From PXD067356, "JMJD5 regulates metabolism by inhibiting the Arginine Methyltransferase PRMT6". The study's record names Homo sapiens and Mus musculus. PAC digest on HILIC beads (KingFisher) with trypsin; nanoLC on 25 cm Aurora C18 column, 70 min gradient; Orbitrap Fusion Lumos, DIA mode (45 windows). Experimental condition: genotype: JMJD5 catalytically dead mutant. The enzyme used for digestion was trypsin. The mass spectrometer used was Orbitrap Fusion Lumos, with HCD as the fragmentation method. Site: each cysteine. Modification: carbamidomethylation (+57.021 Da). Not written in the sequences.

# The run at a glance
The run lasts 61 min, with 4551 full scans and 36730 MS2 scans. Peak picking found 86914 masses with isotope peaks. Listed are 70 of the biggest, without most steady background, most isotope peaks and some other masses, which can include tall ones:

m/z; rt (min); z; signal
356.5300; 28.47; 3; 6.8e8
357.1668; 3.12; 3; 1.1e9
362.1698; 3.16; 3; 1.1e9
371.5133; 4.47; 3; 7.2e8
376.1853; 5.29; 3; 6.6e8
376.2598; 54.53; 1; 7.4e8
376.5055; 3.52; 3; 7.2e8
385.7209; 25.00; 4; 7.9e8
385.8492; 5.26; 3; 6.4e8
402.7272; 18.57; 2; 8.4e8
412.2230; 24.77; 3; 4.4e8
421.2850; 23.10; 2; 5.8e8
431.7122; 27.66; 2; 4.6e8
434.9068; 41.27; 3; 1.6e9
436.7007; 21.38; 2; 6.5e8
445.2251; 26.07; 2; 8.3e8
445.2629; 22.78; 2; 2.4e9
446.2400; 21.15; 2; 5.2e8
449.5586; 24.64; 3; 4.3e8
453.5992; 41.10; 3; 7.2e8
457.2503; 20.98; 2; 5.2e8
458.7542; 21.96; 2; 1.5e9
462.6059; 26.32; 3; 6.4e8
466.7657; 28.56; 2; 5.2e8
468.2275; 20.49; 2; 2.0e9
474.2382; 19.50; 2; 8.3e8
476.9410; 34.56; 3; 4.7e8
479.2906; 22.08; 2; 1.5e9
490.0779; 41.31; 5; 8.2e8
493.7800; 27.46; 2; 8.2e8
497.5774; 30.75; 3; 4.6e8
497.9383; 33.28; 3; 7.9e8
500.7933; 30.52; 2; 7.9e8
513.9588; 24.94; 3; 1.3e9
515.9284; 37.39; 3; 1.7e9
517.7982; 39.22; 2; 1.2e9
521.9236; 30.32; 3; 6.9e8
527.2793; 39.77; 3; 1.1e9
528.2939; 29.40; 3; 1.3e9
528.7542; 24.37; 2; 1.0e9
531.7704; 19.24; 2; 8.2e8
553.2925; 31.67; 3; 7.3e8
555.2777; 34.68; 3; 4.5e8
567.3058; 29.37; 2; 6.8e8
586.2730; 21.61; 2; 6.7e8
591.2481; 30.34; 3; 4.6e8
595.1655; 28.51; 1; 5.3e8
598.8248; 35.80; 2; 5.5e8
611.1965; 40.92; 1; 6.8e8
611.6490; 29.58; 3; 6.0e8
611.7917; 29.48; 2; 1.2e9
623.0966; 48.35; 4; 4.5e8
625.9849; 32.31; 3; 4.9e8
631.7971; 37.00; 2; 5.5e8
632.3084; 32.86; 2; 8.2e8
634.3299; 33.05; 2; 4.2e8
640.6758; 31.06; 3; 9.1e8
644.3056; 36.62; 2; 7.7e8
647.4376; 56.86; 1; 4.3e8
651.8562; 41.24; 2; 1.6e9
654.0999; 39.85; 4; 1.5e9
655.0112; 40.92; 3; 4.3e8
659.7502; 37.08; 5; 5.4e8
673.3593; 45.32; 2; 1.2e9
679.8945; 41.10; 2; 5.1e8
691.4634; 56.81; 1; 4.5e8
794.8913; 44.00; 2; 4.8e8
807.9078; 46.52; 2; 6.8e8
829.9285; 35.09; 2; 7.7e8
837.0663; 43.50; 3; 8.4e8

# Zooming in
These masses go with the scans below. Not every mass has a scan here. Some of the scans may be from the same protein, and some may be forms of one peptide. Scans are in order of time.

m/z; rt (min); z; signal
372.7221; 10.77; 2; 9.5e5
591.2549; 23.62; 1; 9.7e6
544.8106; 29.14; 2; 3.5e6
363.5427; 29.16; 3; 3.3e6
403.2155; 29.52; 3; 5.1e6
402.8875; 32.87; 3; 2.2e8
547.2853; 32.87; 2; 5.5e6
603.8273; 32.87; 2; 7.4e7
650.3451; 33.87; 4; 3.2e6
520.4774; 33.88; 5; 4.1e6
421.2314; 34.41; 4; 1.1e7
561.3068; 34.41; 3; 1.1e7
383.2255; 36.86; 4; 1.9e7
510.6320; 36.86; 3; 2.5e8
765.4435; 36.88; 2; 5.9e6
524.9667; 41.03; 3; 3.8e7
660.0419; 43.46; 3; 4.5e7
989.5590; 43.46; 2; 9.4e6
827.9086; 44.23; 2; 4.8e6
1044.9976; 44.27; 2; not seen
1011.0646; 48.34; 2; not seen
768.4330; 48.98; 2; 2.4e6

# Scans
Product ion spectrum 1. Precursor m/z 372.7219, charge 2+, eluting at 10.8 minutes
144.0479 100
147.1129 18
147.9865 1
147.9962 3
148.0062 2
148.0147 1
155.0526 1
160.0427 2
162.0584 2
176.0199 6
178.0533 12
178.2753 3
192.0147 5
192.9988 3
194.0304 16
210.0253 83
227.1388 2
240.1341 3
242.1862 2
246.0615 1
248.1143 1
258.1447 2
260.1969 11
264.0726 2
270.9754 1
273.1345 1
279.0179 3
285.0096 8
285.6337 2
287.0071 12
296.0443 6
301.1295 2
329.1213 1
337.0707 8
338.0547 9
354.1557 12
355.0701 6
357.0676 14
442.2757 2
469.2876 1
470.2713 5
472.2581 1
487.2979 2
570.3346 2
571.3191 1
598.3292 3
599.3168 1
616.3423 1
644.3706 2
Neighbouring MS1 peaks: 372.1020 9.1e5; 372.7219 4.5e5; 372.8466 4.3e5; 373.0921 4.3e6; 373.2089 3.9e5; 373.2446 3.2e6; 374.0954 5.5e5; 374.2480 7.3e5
Annotated peaks: none made
Call: not identified

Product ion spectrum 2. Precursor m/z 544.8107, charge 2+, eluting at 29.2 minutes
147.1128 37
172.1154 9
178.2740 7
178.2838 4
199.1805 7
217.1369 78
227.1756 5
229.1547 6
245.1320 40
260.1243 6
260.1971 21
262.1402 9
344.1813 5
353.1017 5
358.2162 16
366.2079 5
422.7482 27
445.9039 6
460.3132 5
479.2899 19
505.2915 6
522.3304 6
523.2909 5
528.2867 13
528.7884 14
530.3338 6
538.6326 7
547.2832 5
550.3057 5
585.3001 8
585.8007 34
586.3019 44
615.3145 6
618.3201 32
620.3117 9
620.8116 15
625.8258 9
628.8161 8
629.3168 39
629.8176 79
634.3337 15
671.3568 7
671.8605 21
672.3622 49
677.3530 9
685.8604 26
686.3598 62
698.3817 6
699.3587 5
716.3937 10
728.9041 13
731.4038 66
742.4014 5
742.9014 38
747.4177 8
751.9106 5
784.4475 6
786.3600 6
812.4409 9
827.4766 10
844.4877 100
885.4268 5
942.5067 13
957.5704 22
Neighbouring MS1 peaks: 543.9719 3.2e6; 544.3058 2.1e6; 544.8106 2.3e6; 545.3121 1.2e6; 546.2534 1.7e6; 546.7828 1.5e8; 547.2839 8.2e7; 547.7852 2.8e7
Annotated peaks:
| m/z | ion |
|---|---|
| 147.1128 | y1 +K |
| 262.1402 | y2 +D |
| 547.2832 | y4 +RE |
| 618.3201 | y5 +A |
| 731.4038 | y6 +L |
| 366.2079 | y6++ |
| 844.4877 | y7 +L |
| 422.7482 | y7++ |
| 957.5704 | y8 +L |
| 479.2899 | y8++ |
| 245.1320 | b2 +ML |
| 358.2162 | b3 +L |
| 827.4766 | b7 |
| 942.5067 | b8 +D |
| 217.1369 | a2 |
| 199.1805 | internal LL-CO |
| 227.1756 | internal LL |
Call: MLLLAREDK
How sure: 0.99

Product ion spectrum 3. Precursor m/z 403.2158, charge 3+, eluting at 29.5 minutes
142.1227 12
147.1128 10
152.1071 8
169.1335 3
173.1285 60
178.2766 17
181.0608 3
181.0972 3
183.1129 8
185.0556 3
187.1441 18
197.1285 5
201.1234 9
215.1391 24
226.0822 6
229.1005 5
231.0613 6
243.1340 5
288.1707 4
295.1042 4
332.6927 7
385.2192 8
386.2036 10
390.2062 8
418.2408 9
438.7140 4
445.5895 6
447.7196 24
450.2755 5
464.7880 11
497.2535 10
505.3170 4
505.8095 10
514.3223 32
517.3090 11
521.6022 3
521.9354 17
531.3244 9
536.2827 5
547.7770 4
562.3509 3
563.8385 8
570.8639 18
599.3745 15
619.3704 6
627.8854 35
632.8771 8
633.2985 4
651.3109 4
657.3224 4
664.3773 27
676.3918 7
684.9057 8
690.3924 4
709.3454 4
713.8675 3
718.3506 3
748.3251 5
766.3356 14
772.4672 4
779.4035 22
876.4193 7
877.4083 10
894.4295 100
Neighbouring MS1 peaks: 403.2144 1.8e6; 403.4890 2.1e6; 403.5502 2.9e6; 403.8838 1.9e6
Annotated peaks:
| m/z | ion |
|---|---|
| 147.1128 | y1 +K |
| 418.2408 | y3 +RD |
| 517.3090 | y4 +V |
| 664.3773 | y5 +F |
| 332.6927 | y5++ |
| 779.4035 | y6 +D |
| 390.2062 | y6++ |
| 894.4295 | y7 +N(+0.98) |
| 447.7196 | y7++ |
| 497.2535 | y8++ +V |
| 547.7770 | y9++ +T |
| 215.1391 | b2 +LT |
| 876.4193 | y7-H2O |
| 877.4083 | y7-NH3 |
| 438.7140 | y7-H2O++ |
| 197.1285 | b2-H2O |
| 187.1441 | a2 |
| 173.1285 | internal TV-CO |
| 183.1129 | internal TV-H2O |
| 201.1234 | internal TV |
| 231.0613 | internal N(+0.98)D |
Call: LTVN(+0.98)DFVRDK
How sure: 0.99

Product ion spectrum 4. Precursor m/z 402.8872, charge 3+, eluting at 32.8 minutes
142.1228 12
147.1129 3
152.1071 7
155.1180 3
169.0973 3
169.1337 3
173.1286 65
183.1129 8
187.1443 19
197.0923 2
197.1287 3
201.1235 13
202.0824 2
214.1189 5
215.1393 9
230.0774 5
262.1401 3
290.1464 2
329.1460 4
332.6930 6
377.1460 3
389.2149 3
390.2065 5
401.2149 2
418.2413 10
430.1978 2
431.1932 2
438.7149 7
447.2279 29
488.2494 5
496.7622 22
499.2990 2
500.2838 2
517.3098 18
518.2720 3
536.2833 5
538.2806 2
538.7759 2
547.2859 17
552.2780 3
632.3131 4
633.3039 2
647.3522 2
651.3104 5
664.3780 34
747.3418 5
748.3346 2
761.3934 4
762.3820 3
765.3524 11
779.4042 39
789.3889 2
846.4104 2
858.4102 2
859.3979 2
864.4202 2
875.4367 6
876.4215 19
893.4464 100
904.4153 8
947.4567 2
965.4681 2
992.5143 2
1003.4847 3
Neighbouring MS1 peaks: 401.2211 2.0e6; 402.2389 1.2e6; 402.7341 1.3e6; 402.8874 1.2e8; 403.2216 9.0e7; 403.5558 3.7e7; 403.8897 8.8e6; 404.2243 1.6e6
Against scan 3, this peptide measures about 0.99 Da lighter. The peaks in common include scan 3's b2, y1, y3, y4, y5, y5++, y6 and y6++. Shifted by that mass, divided by the ion's charge: that scan's y7 to 893.4464, y7++ to 447.2279, y8++ to 496.7622, y9++ to 547.2859.
Annotated peaks:
| m/z | ion |
|---|---|
| 147.1129 | y1 +K |
| 262.1401 | y2 +D |
| 418.2413 | y3 +R |
| 517.3098 | y4 +V |
| 664.3780 | y5 +F |
| 332.6930 | y5++ |
| 779.4042 | y6 +D |
| 390.2065 | y6++ |
| 893.4464 | y7 +N |
| 447.2279 | y7++ |
| 992.5143 | y8 +V |
| 496.7622 | y8++ |
| 547.2859 | y9++ +T |
| 215.1393 | b2 +LT |
| 401.2149 | y3-NH3 |
| 499.2990 | y4-H2O |
| 500.2838 | y4-NH3 |
| 647.3522 | y5-NH3 |
| 761.3934 | y6-H2O |
| 762.3820 | y6-NH3 |
| 875.4367 | y7-H2O |
| 876.4215 | y7-NH3 |
| 438.7149 | y7-NH3++ |
| 488.2494 | y8-NH3++ |
| 538.2806 | y9-H2O++ |
| 538.7759 | y9-NH3++ |
| 197.1287 | b2-H2O |
| 187.1443 | a2 |
| 173.1286 | internal TV-CO |
| 183.1129 | internal TV-H2O |
| 201.1235 | internal TV |
| 202.0824 | internal ND-CO |
| 214.1189 | internal VN |
| 230.0774 | internal ND |
| 329.1460 | internal VND |
| 377.1460 | internal NDF |
| 518.2720 | internal DFVR |
Call: LTVNDFVRDK
How sure: 0.99

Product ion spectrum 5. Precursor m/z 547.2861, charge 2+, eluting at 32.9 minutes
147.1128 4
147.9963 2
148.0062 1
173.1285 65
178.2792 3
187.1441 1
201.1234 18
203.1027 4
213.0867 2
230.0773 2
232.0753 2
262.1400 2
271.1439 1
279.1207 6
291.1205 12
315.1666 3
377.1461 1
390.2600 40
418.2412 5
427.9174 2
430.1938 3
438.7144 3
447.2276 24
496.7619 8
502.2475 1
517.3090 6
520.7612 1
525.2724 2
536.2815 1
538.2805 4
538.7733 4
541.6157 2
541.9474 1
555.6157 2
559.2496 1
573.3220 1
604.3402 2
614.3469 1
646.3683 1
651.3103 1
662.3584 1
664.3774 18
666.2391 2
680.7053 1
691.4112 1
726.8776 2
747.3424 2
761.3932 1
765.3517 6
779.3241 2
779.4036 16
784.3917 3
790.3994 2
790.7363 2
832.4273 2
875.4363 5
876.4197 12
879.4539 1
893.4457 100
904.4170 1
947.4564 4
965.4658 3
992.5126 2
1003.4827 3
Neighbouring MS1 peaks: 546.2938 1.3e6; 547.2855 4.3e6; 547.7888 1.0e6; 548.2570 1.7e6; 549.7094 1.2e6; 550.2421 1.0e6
Compared with scan 4, the neutral mass is about 113.08 Da lighter. The two peak together, so the shorter may have broken off the longer in the ion source. Shared peaks include that scan's y3, y4, y5, y6, y7, y7++, y8 and y8++.
Annotated peaks:
| m/z | ion |
|---|---|
| 147.1128 | y1 +K |
| 262.1400 | y2 +D |
| 418.2412 | y3 +R |
| 517.3090 | y4 +V |
| 664.3774 | y5 +F |
| 779.4036 | y6 +D |
| 893.4457 | y7 +N |
| 447.2276 | y7++ |
| 992.5126 | y8 +V |
| 496.7619 | y8++ |
| 201.1234 | b2 +TV |
| 315.1666 | b3 +N |
| 430.1938 | b4 +D |
| 832.4273 | b7 +FVR |
| 947.4564 | b8 +D |
| 646.3683 | y5-H2O |
| 761.3932 | y6-H2O |
| 875.4363 | y7-H2O |
| 876.4197 | y7-NH3 |
| 438.7144 | y7-NH3++ |
| 559.2496 | b5-H2O |
| 173.1285 | a2 |
| 538.2805 | precursor-H2O++ |
| 538.7733 | precursor-NH3++ |
| 230.0773 | internal ND |
| 377.1461 | internal NDF |
Call: TVNDFVRDK
How sure: 0.99

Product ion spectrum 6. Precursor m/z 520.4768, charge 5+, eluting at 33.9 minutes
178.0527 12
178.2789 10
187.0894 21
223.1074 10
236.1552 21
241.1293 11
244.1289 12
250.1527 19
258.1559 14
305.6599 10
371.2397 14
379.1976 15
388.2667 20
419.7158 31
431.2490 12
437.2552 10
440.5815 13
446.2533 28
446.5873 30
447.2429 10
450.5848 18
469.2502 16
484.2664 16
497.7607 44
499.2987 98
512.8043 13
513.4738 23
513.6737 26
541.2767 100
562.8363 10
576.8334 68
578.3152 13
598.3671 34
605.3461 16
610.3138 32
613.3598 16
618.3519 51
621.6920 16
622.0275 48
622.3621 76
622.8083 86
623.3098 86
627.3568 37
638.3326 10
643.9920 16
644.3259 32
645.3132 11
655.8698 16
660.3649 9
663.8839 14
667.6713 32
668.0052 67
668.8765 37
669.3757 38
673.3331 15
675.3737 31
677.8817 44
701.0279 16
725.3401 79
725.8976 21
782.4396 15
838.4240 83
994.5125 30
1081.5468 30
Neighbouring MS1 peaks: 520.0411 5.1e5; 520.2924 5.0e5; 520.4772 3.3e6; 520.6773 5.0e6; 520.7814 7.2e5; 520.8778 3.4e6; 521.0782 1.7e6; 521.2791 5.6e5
Annotated peaks:
| m/z | ion |
|---|---|
| 610.3138 | y4 |
| 305.6599 | y4++ |
| 725.3401 | y5 +D |
| 838.4240 | y6 +I |
| 419.7158 | y6++ |
| 469.2502 | y7++ +V |
| 994.5125 | y8 +G |
| 497.7607 | y8++ |
| 1081.5468 | y9 +S |
| 541.2767 | y9++ |
| 622.8083 | y10++ +Y |
| 673.3331 | y11++ +T |
| 643.9920 | y17+++ |
| 667.6713 | y18+++ +A |
| 258.1559 | b2 +TR |
| 371.2397 | b3 +L |
| 499.2987 | b4 +Q |
| 250.1527 | b4++ |
| 598.3671 | b5 +V |
| 512.8043 | b10++ |
| 576.8334 | b11++ +Q |
| 627.3568 | b12++ +T |
| 677.8817 | b13++ +T |
| 241.1293 | b2-NH3 |
| 618.3519 | b12-H2O++ |
| 668.8765 | b13-H2O++ |
| 244.1289 | internal SGV |
| 623.3098 | y10++ M+1 |
| 644.3259 | y17+++ M+1 |
| 668.0052 | y18+++ M+1 |
| 669.3757 | b13-H2O++ M+1 |
Call: TRLQVAARAGQTTYSGVIDCFRK
How sure: 0.99

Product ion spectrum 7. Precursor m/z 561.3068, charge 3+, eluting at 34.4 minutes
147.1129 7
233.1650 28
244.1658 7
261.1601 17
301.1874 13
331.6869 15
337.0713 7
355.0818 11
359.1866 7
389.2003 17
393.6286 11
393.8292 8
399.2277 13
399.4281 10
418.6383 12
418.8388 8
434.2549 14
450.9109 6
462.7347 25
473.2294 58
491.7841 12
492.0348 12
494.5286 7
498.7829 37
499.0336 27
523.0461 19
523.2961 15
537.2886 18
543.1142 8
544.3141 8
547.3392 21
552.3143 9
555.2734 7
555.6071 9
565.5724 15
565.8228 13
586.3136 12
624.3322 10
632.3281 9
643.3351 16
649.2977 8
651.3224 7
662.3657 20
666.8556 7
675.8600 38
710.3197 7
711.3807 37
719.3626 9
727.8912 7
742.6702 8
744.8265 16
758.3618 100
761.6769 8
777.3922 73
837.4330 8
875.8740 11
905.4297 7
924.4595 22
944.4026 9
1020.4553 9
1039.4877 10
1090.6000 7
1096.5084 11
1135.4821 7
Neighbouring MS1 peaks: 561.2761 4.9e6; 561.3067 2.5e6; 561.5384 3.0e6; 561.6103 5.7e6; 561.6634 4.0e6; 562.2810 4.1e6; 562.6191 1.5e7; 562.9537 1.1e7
Annotated peaks:
| m/z | ion |
|---|---|
| 147.1129 | y1 +K |
| 1090.6000 | y9 |
| 675.8600 | y11++ +PY |
| 450.9109 | y11+++ |
| 711.3807 | y12++ +A |
| 261.1601 | b2 +FL |
| 537.2886 | y9-NH3++ |
| 666.8556 | y11-H2O++ |
| 233.1650 | a2 |
Call: FLAPYTTFSRIHTK
How sure: 0.90

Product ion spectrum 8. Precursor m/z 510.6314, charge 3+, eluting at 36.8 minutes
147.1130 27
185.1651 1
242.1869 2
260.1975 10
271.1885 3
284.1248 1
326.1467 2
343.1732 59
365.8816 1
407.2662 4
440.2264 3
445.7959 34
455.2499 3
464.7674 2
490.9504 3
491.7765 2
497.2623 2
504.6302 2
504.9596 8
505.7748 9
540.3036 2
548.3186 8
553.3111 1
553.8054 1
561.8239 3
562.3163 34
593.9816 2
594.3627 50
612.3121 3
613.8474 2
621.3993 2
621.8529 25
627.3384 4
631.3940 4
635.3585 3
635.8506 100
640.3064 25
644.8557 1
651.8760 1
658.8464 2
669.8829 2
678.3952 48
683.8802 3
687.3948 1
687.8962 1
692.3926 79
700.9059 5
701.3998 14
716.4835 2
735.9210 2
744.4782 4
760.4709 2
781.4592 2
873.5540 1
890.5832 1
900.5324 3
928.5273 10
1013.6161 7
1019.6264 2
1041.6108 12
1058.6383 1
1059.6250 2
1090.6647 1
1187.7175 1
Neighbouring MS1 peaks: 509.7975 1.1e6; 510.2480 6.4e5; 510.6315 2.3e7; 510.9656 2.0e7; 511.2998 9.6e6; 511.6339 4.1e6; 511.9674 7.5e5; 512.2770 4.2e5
Annotated peaks:
| m/z | ion |
|---|---|
| 147.1130 | y1 +K |
| 260.1975 | y2 +L |
| 407.2662 | y3 +F |
| 621.3993 | y5 +TI |
| 890.5832 | y7 +LR |
| 445.7959 | y7++ |
| 1019.6264 | y8 +E |
| 1090.6647 | y9 +A |
| 1187.7175 | y10 +P |
| 594.3627 | y10++ |
| 651.8760 | y11++ +D |
| 687.3948 | y12++ +A |
| 343.1732 | b3 +RAD |
| 440.2264 | b4 +P |
| 640.3064 | b6 +AE |
| 455.2499 | b8++ +LR |
| 505.7748 | b9++ +T |
| 562.3163 | b10++ +I |
| 635.8506 | b11++ +F |
| 692.3926 | b12++ +L |
| 242.1869 | y2-H2O |
| 760.4709 | y6-NH3 |
| 873.5540 | y7-NH3 |
| 678.3952 | y12-H2O++ |
| 326.1467 | b3-NH3 |
| 497.2623 | b9-NH3++ |
| 553.3111 | b10-H2O++ |
| 553.8054 | b10-NH3++ |
| 627.3384 | b11-NH3++ |
| 683.8802 | b12-NH3++ |
| 612.3121 | a6 |
| 504.6302 | precursor-H2O+++ |
| 504.9596 | precursor-NH3+++ |
| 284.1248 | internal ADP |
| 687.8962 | y12++ M+1 |
Call: RADPAELRTIFLK
How sure: 0.99

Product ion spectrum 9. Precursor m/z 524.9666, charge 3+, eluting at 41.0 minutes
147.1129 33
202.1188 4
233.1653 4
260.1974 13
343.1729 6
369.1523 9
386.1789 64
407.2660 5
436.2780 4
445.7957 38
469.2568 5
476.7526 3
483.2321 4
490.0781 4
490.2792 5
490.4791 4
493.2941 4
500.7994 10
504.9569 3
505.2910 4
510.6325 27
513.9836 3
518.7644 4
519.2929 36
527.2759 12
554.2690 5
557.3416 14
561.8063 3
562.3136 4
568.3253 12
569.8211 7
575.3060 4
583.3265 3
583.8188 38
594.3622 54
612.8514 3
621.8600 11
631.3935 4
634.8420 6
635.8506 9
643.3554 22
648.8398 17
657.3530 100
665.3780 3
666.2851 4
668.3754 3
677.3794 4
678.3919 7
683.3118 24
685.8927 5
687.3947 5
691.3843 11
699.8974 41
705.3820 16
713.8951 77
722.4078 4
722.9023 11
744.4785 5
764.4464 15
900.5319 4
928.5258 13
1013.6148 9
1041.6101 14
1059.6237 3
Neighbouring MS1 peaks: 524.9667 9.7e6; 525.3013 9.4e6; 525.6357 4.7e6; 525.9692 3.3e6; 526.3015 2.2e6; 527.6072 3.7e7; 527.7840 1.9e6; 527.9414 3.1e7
Against scan 8, the neutral mass is about 43.01 Da heavier. Recurring here: that scan's y1, y2, y3, y7++, y10++ and y12++. Moved by the same mass, divided by the ion's charge: that scan's b3 to 386.1789, b4 to 483.2321, b6 to 683.3118, b8++ to 476.7526, b9++ to 527.2759.
Annotated peaks:
| m/z | ion |
|---|---|
| 147.1129 | y1 +K |
| 260.1974 | y2 +L |
| 407.2660 | y3 +F |
| 445.7957 | y7++ |
| 594.3622 | y10++ +PAE |
| 687.3947 | y12++ +AD |
| 386.1789 | b3 +(+43.01)-RAD |
| 483.2321 | b4 +P |
| 554.2690 | b5 +A |
| 683.3118 | b6 +E |
| 476.7526 | b8++ +LR |
| 527.2759 | b9++ +T |
| 583.8188 | b10++ +I |
| 657.3530 | b11++ +F |
| 713.8951 | b12++ +L |
| 678.3919 | y12-H2O++ |
| 369.1523 | b3-NH3 |
| 666.2851 | b6-NH3 |
| 518.7644 | b9-NH3++ |
| 575.3060 | b10-NH3++ |
| 648.8398 | b11-NH3++ |
| 705.3820 | b12-NH3++ |
| 519.2929 | precursor-NH3+++ |
| 668.3754 | internal PAELRT |
Call: (+43.01)-RADPAELRTIFLK
How sure: 0.85

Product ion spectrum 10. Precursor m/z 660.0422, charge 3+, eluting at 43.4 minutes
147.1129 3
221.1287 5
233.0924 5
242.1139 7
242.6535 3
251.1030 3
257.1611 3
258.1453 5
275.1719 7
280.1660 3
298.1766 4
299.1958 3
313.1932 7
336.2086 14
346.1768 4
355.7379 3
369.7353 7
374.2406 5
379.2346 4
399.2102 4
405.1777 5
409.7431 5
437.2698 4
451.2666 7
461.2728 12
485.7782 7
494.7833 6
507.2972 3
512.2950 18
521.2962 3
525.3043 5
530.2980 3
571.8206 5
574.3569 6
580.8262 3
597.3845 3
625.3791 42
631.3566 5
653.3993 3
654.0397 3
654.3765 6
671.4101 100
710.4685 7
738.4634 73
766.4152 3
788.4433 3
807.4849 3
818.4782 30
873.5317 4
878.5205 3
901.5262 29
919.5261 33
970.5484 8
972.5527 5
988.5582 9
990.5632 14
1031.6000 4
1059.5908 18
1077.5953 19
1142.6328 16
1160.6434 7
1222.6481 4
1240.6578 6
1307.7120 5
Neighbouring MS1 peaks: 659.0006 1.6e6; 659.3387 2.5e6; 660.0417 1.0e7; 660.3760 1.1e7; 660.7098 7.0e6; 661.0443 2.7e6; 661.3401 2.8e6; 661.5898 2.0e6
Annotated peaks:
| m/z | ion |
|---|---|
| 147.1129 | y1 +K |
| 275.1719 | y2 +Q |
| 374.2406 | y3 +V |
| 461.2728 | y4 +S |
| 574.3569 | y5 +L |
| 671.4101 | y6 +P |
| 336.2086 | y6++ |
| 818.4782 | y7 +F |
| 409.7431 | y7++ |
| 919.5261 | y8 +T |
| 990.5632 | y9 +A |
| 1077.5953 | y10 +S |
| 1240.6578 | y11 +Y |
| 399.2102 | b3 +NRQ |
| 512.2950 | b4 +I |
| 625.3791 | b5 +L |
| 313.1932 | b5++ |
| 738.4634 | b6 +L |
| 369.7353 | b6++ |
| 901.5262 | b7 +Y |
| 451.2666 | b7++ |
| 988.5582 | b8 +S |
| 494.7833 | b8++ |
| 1059.5908 | b9 +A |
| 530.2980 | b9++ |
| 1160.6434 | b10 +T |
| 580.8262 | b10++ |
| 1307.7120 | b11 +F |
| 257.1611 | y2-H2O |
| 258.1453 | y2-NH3 |
| 653.3993 | y6-H2O |
| 972.5527 | y9-H2O |
| 1222.6481 | y11-H2O |
| 970.5484 | b8-H2O |
| 485.7782 | b8-H2O++ |
| 521.2962 | b9-H2O++ |
| 1142.6328 | b10-H2O |
| 571.8206 | b10-H2O++ |
| 597.3845 | a5 |
| 710.4685 | a6 |
| 873.5317 | a7 |
| 1031.6000 | a9 |
| 654.0397 | precursor-H2O+++ |
| 233.0924 | internal YS-H2O |
| 251.1030 | internal YS |
| 280.1660 | internal PLS-H2O |
| 298.1766 | internal PLS |
| 346.1768 | internal TFP |
| 525.3043 | internal PLSVQ |
| 654.3765 | precursor-H2O+++ M+1 |
Call: NRQILLYSATFPLSVQK
How sure: 0.99

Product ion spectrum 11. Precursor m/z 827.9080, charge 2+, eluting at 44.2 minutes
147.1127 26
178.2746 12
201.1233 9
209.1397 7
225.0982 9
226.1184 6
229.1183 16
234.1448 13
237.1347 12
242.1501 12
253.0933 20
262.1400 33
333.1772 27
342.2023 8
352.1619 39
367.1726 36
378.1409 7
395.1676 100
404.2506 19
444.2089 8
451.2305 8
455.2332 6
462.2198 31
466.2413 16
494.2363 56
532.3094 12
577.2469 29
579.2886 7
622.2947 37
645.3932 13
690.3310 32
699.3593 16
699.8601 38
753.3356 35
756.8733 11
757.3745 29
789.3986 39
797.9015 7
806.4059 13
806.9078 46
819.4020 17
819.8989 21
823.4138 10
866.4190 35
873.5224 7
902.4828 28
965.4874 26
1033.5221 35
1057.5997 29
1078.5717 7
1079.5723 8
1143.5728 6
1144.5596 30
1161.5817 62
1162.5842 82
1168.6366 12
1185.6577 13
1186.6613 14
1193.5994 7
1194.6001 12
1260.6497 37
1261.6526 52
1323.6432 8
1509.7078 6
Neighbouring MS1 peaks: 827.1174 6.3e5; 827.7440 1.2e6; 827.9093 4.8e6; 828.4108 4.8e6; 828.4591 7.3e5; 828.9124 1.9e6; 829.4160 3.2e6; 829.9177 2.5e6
Annotated peaks:
| m/z | ion |
|---|---|
| 147.1127 | y1 +K |
| 262.1400 | y2 +D |
| 333.1772 | y3 +A |
| 462.2198 | y4 +E |
| 577.2469 | y5 +D |
| 690.3310 | y6 +L |
| 789.3986 | y7 +V |
| 902.4828 | y8 +I |
| 1033.5221 | y9 +M |
| 1161.5817 | y10 +Q |
| 1260.6497 | y11 +V |
| 699.3593 | y12++ +H |
| 756.8733 | y13++ +D |
| 395.1676 | b3 +(+43.01)-VDH |
| 494.2363 | b4 +V |
| 622.2947 | b5 +Q |
| 753.3356 | b6 +M |
| 866.4190 | b7 +I |
| 965.4874 | b8 +V |
| 1078.5717 | b9 +L |
| 1193.5994 | b10 +D |
| 444.2089 | y4-H2O |
| 1143.5728 | y10-H2O |
| 1144.5596 | y10-NH3 |
| 367.1726 | a3 |
| 466.2413 | a4 |
| 819.4020 | precursor-NH3++ |
| 201.1233 | internal LD-CO |
| 209.1397 | internal HV-CO |
| 225.0982 | internal DH-CO |
| 229.1183 | internal LD |
| 237.1347 | internal HV |
| 253.0933 | internal DH |
| 352.1619 | internal DHV |
| 819.8989 | precursor-NH3++ M+1 |
| 1079.5723 | b9 M+1 |
| 1162.5842 | y10 M+1 |
| 1261.6526 | y11 M+1 |
Call: (+43.01)-VDHVQMIVLDEADK
How sure: 0.90

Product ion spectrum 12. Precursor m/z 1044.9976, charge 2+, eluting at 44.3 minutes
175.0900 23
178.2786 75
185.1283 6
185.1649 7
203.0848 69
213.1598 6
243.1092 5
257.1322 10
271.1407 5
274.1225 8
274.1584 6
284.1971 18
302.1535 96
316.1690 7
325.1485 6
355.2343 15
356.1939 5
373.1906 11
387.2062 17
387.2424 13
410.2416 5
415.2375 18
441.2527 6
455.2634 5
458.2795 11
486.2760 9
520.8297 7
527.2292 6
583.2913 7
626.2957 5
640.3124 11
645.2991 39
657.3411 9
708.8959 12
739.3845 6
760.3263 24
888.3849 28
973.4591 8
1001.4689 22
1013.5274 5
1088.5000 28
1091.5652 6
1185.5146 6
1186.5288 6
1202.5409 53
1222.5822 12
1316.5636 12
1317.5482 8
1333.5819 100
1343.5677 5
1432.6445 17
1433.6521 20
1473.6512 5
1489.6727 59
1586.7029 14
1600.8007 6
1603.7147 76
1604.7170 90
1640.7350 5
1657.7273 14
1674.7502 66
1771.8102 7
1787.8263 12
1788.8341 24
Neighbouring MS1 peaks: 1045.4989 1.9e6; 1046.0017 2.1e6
Annotated peaks:
| m/z | ion |
|---|---|
| 645.2991 | y5 |
| 760.3263 | y6 +D |
| 888.3849 | y7 +Q |
| 1001.4689 | y8 +L |
| 1088.5000 | y9 +S |
| 1202.5409 | y10 +N |
| 1333.5819 | y11 +M |
| 1432.6445 | y12 +V |
| 1489.6727 | y13 +G |
| 1603.7147 | y14 +N |
| 1674.7502 | y15 +A |
| 1787.8263 | y16 +L |
| 203.0848 | b2 +MA |
| 302.1535 | b3 +V |
| 415.2375 | b4 +L |
| 486.2760 | b5 +A |
| 657.3411 | b7 +NG |
| 1600.8007 | b15 |
| 1185.5146 | y10-NH3 |
| 1316.5636 | y11-NH3 |
| 1586.7029 | y14-NH3 |
| 1657.7273 | y15-NH3 |
| 583.2913 | b6-NH3 |
| 640.3124 | b7-NH3 |
| 739.3845 | b8-NH3 |
| 175.0900 | a2 |
| 274.1584 | a3 |
| 387.2424 | a4 |
| 458.2795 | a5 |
| 185.1283 | internal LA |
| 185.1649 | internal VL-CO |
| 213.1598 | internal VL |
| 243.1092 | internal ANG |
| 271.1407 | internal NGV |
| 284.1971 | internal AVL |
| 355.2343 | internal AVLA |
| 356.1939 | internal LANG |
| 1433.6521 | y12 M+1 |
| 1604.7170 | y14 M+1 |
| 1788.8341 | y16 M+1 |
Call: MAVLANGVMNSLQDRYGSY
How sure: 0.99

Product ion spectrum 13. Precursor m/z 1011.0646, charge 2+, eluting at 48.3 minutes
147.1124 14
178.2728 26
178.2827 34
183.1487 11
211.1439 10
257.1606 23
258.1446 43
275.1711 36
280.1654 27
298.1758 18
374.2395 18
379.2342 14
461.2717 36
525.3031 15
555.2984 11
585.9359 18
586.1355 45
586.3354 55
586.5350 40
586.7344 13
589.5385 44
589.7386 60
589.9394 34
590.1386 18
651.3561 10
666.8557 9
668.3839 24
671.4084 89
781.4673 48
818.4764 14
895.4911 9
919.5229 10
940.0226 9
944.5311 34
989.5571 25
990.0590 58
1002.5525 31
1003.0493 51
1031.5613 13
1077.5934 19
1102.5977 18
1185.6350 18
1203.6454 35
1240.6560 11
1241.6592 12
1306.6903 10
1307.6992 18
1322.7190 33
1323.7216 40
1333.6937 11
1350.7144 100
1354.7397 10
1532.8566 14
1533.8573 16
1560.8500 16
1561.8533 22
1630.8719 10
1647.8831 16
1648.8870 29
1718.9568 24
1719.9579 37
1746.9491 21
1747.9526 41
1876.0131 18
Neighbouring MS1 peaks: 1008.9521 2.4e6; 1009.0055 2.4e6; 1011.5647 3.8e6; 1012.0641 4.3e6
Annotated peaks:
| m/z | ion |
|---|---|
| 147.1124 | y1 +K |
| 275.1711 | y2 +Q |
| 374.2395 | y3 +V |
| 461.2717 | y4 +S |
| 671.4084 | y6 +PL |
| 818.4764 | y7 +F |
| 919.5229 | y8 +T |
| 1077.5934 | y10 +SA |
| 1240.6560 | y11 +Y |
| 555.2984 | b4 |
| 668.3839 | b5 +L |
| 781.4673 | b6 +L |
| 944.5311 | b7 +Y |
| 1031.5613 | b8 +S |
| 1102.5977 | b9 +A |
| 1203.6454 | b10 +T |
| 1350.7144 | b11 +F |
| 1560.8500 | b13 +PL |
| 1647.8831 | b14 +S |
| 1746.9491 | b15 +V |
| 257.1606 | y2-H2O |
| 258.1446 | y2-NH3 |
| 651.3561 | b5-NH3 |
| 1185.6350 | b10-H2O |
| 1333.6937 | b11-NH3 |
| 666.8557 | b11-H2O++ |
| 1322.7190 | a11 |
| 1532.8566 | a13 |
| 1718.9568 | a15 |
| 1002.5525 | precursor-NH3++ |
| 183.1487 | internal PL-CO |
| 211.1439 | internal PL |
| 280.1654 | internal PLS-H2O |
| 298.1758 | internal PLS |
| 525.3031 | internal PLSVQ |
| 1003.0493 | precursor-NH3++ M+1 |
| 1241.6592 | y11 M+1 |
| 1323.7216 | a11 M+1 |
| 1533.8573 | a13 M+1 |
| 1561.8533 | b13 M+1 |
| 1648.8870 | b14 M+1 |
| 1719.9579 | a15 M+1 |
| 1747.9526 | b15 M+1 |
Call: (+43.01)-NRQILLYSATFPLSVQK
How sure: 0.25

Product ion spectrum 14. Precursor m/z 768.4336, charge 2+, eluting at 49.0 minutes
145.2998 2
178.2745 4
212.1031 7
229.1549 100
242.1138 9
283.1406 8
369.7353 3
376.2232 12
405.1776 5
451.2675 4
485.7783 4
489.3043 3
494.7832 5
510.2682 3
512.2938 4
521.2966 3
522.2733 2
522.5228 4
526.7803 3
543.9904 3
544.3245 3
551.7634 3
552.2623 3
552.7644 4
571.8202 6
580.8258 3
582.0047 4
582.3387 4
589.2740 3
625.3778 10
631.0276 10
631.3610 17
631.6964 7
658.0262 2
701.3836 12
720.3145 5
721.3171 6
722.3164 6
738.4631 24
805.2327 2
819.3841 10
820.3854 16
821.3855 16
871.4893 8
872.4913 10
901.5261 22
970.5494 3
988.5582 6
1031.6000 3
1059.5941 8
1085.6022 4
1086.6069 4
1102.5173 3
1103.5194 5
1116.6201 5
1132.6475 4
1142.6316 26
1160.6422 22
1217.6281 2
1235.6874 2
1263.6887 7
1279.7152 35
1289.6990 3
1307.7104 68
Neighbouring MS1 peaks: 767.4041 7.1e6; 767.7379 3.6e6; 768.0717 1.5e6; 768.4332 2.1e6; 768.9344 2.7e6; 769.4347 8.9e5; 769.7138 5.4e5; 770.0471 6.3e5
Relative to scan 10, this peptide measures about 442.25 Da lighter. Shared peaks include scan 10's b7, b7++, b8, b8++, b9, b10, b10++ and b11. Moved by the same mass: scan 10's y6 to 229.1549 (y2 here), y7 to 376.2232 (y3 here).
Annotated peaks:
| m/z | ion |
|---|---|
| 229.1549 | y2 +PL |
| 376.2232 | y3 +F |
| 512.2938 | b4 |
| 625.3778 | b5 +L |
| 738.4631 | b6 +L |
| 369.7353 | b6++ |
| 901.5261 | b7 +Y |
| 451.2675 | b7++ |
| 988.5582 | b8 +S |
| 494.7832 | b8++ |
| 1059.5941 | b9 +A |
| 1160.6422 | b10 +T |
| 580.8258 | b10++ |
| 1307.7104 | b11 +F |
| 970.5494 | b8-H2O |
| 485.7783 | b8-H2O++ |
| 521.2966 | b9-H2O++ |
| 1142.6316 | b10-H2O |
| 571.8202 | b10-H2O++ |
| 1289.6990 | b11-H2O |
| 1031.6000 | a9 |
| 1132.6475 | a10 |
| 1279.7152 | a11 |
Call: NRQILLYSATFPL
How sure: 0.99

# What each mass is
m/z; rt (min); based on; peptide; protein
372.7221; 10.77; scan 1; unknown; -
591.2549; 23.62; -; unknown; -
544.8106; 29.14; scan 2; MLLLAREDK; PAAF1
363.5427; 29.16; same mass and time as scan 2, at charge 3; MLLLAREDK; PAAF1
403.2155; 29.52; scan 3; LTVN(+0.98)DFVRDK; SLC25A13 (or a close relative)
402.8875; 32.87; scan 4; LTVNDFVRDK; SLC25A13 (or a close relative)
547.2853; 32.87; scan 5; TVNDFVRDK; SLC25A13 (or a close relative)
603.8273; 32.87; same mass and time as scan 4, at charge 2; LTVNDFVRDK; SLC25A13 (or a close relative)
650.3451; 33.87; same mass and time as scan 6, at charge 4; TRLQVAARAGQTTYSGVIDCFRK; SLC25A13 (or a close relative)
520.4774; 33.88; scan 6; TRLQVAARAGQTTYSGVIDCFRK; SLC25A13 (or a close relative)
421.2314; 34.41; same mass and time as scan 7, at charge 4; FLAPYTTFSRIHTK; PAAF1
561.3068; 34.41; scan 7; FLAPYTTFSRIHTK; PAAF1
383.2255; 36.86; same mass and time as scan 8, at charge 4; RADPAELRTIFLK; SLC25A13
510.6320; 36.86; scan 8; RADPAELRTIFLK; SLC25A13
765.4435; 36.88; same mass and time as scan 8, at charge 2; RADPAELRTIFLK; SLC25A13
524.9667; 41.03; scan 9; (+43.01)-RADPAELRTIFLK; SLC25A13
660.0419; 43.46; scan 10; NRQILLYSATFPLSVQK; DDX6
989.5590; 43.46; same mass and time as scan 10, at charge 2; NRQILLYSATFPLSVQK; DDX6
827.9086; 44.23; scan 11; (+43.01)-VDHVQMIVLDEADK; DDX6
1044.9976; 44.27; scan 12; MAVLANGVMNSLQDRYGSY; ARFGAP2
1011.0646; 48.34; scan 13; (+43.01)-NRQILLYSATFPLSVQK (only a guess); DDX6, if the peptide is right
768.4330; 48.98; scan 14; NRQILLYSATFPL; DDX6

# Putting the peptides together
- Scans 2 and 7: 2 peptides of Proteasomal ATPase-associated factor 1 (PAAF1, Q9BRP4). These scans cover residues 80-93 and 253-261 of its 392 residues.
- Scans 3, 4, 5, 6, 8 and 9: 4 peptides of Electrogenic aspartate/glutamate antiporter SLC25A13, mitochondrial (SLC25A13, Q9UJS0). These scans cover residues 11-23, 409-418 and 546-568 of its 675 residues. 3 of the peptides could also come from a close relative.
- Scans 10, 11 and 14: 3 peptides of Probable ATP-dependent RNA helicase DDX6 (DDX6, P26196). These scans cover residues 237-250 and 270-286 of its 483 residues. Scan 13 may belong here too.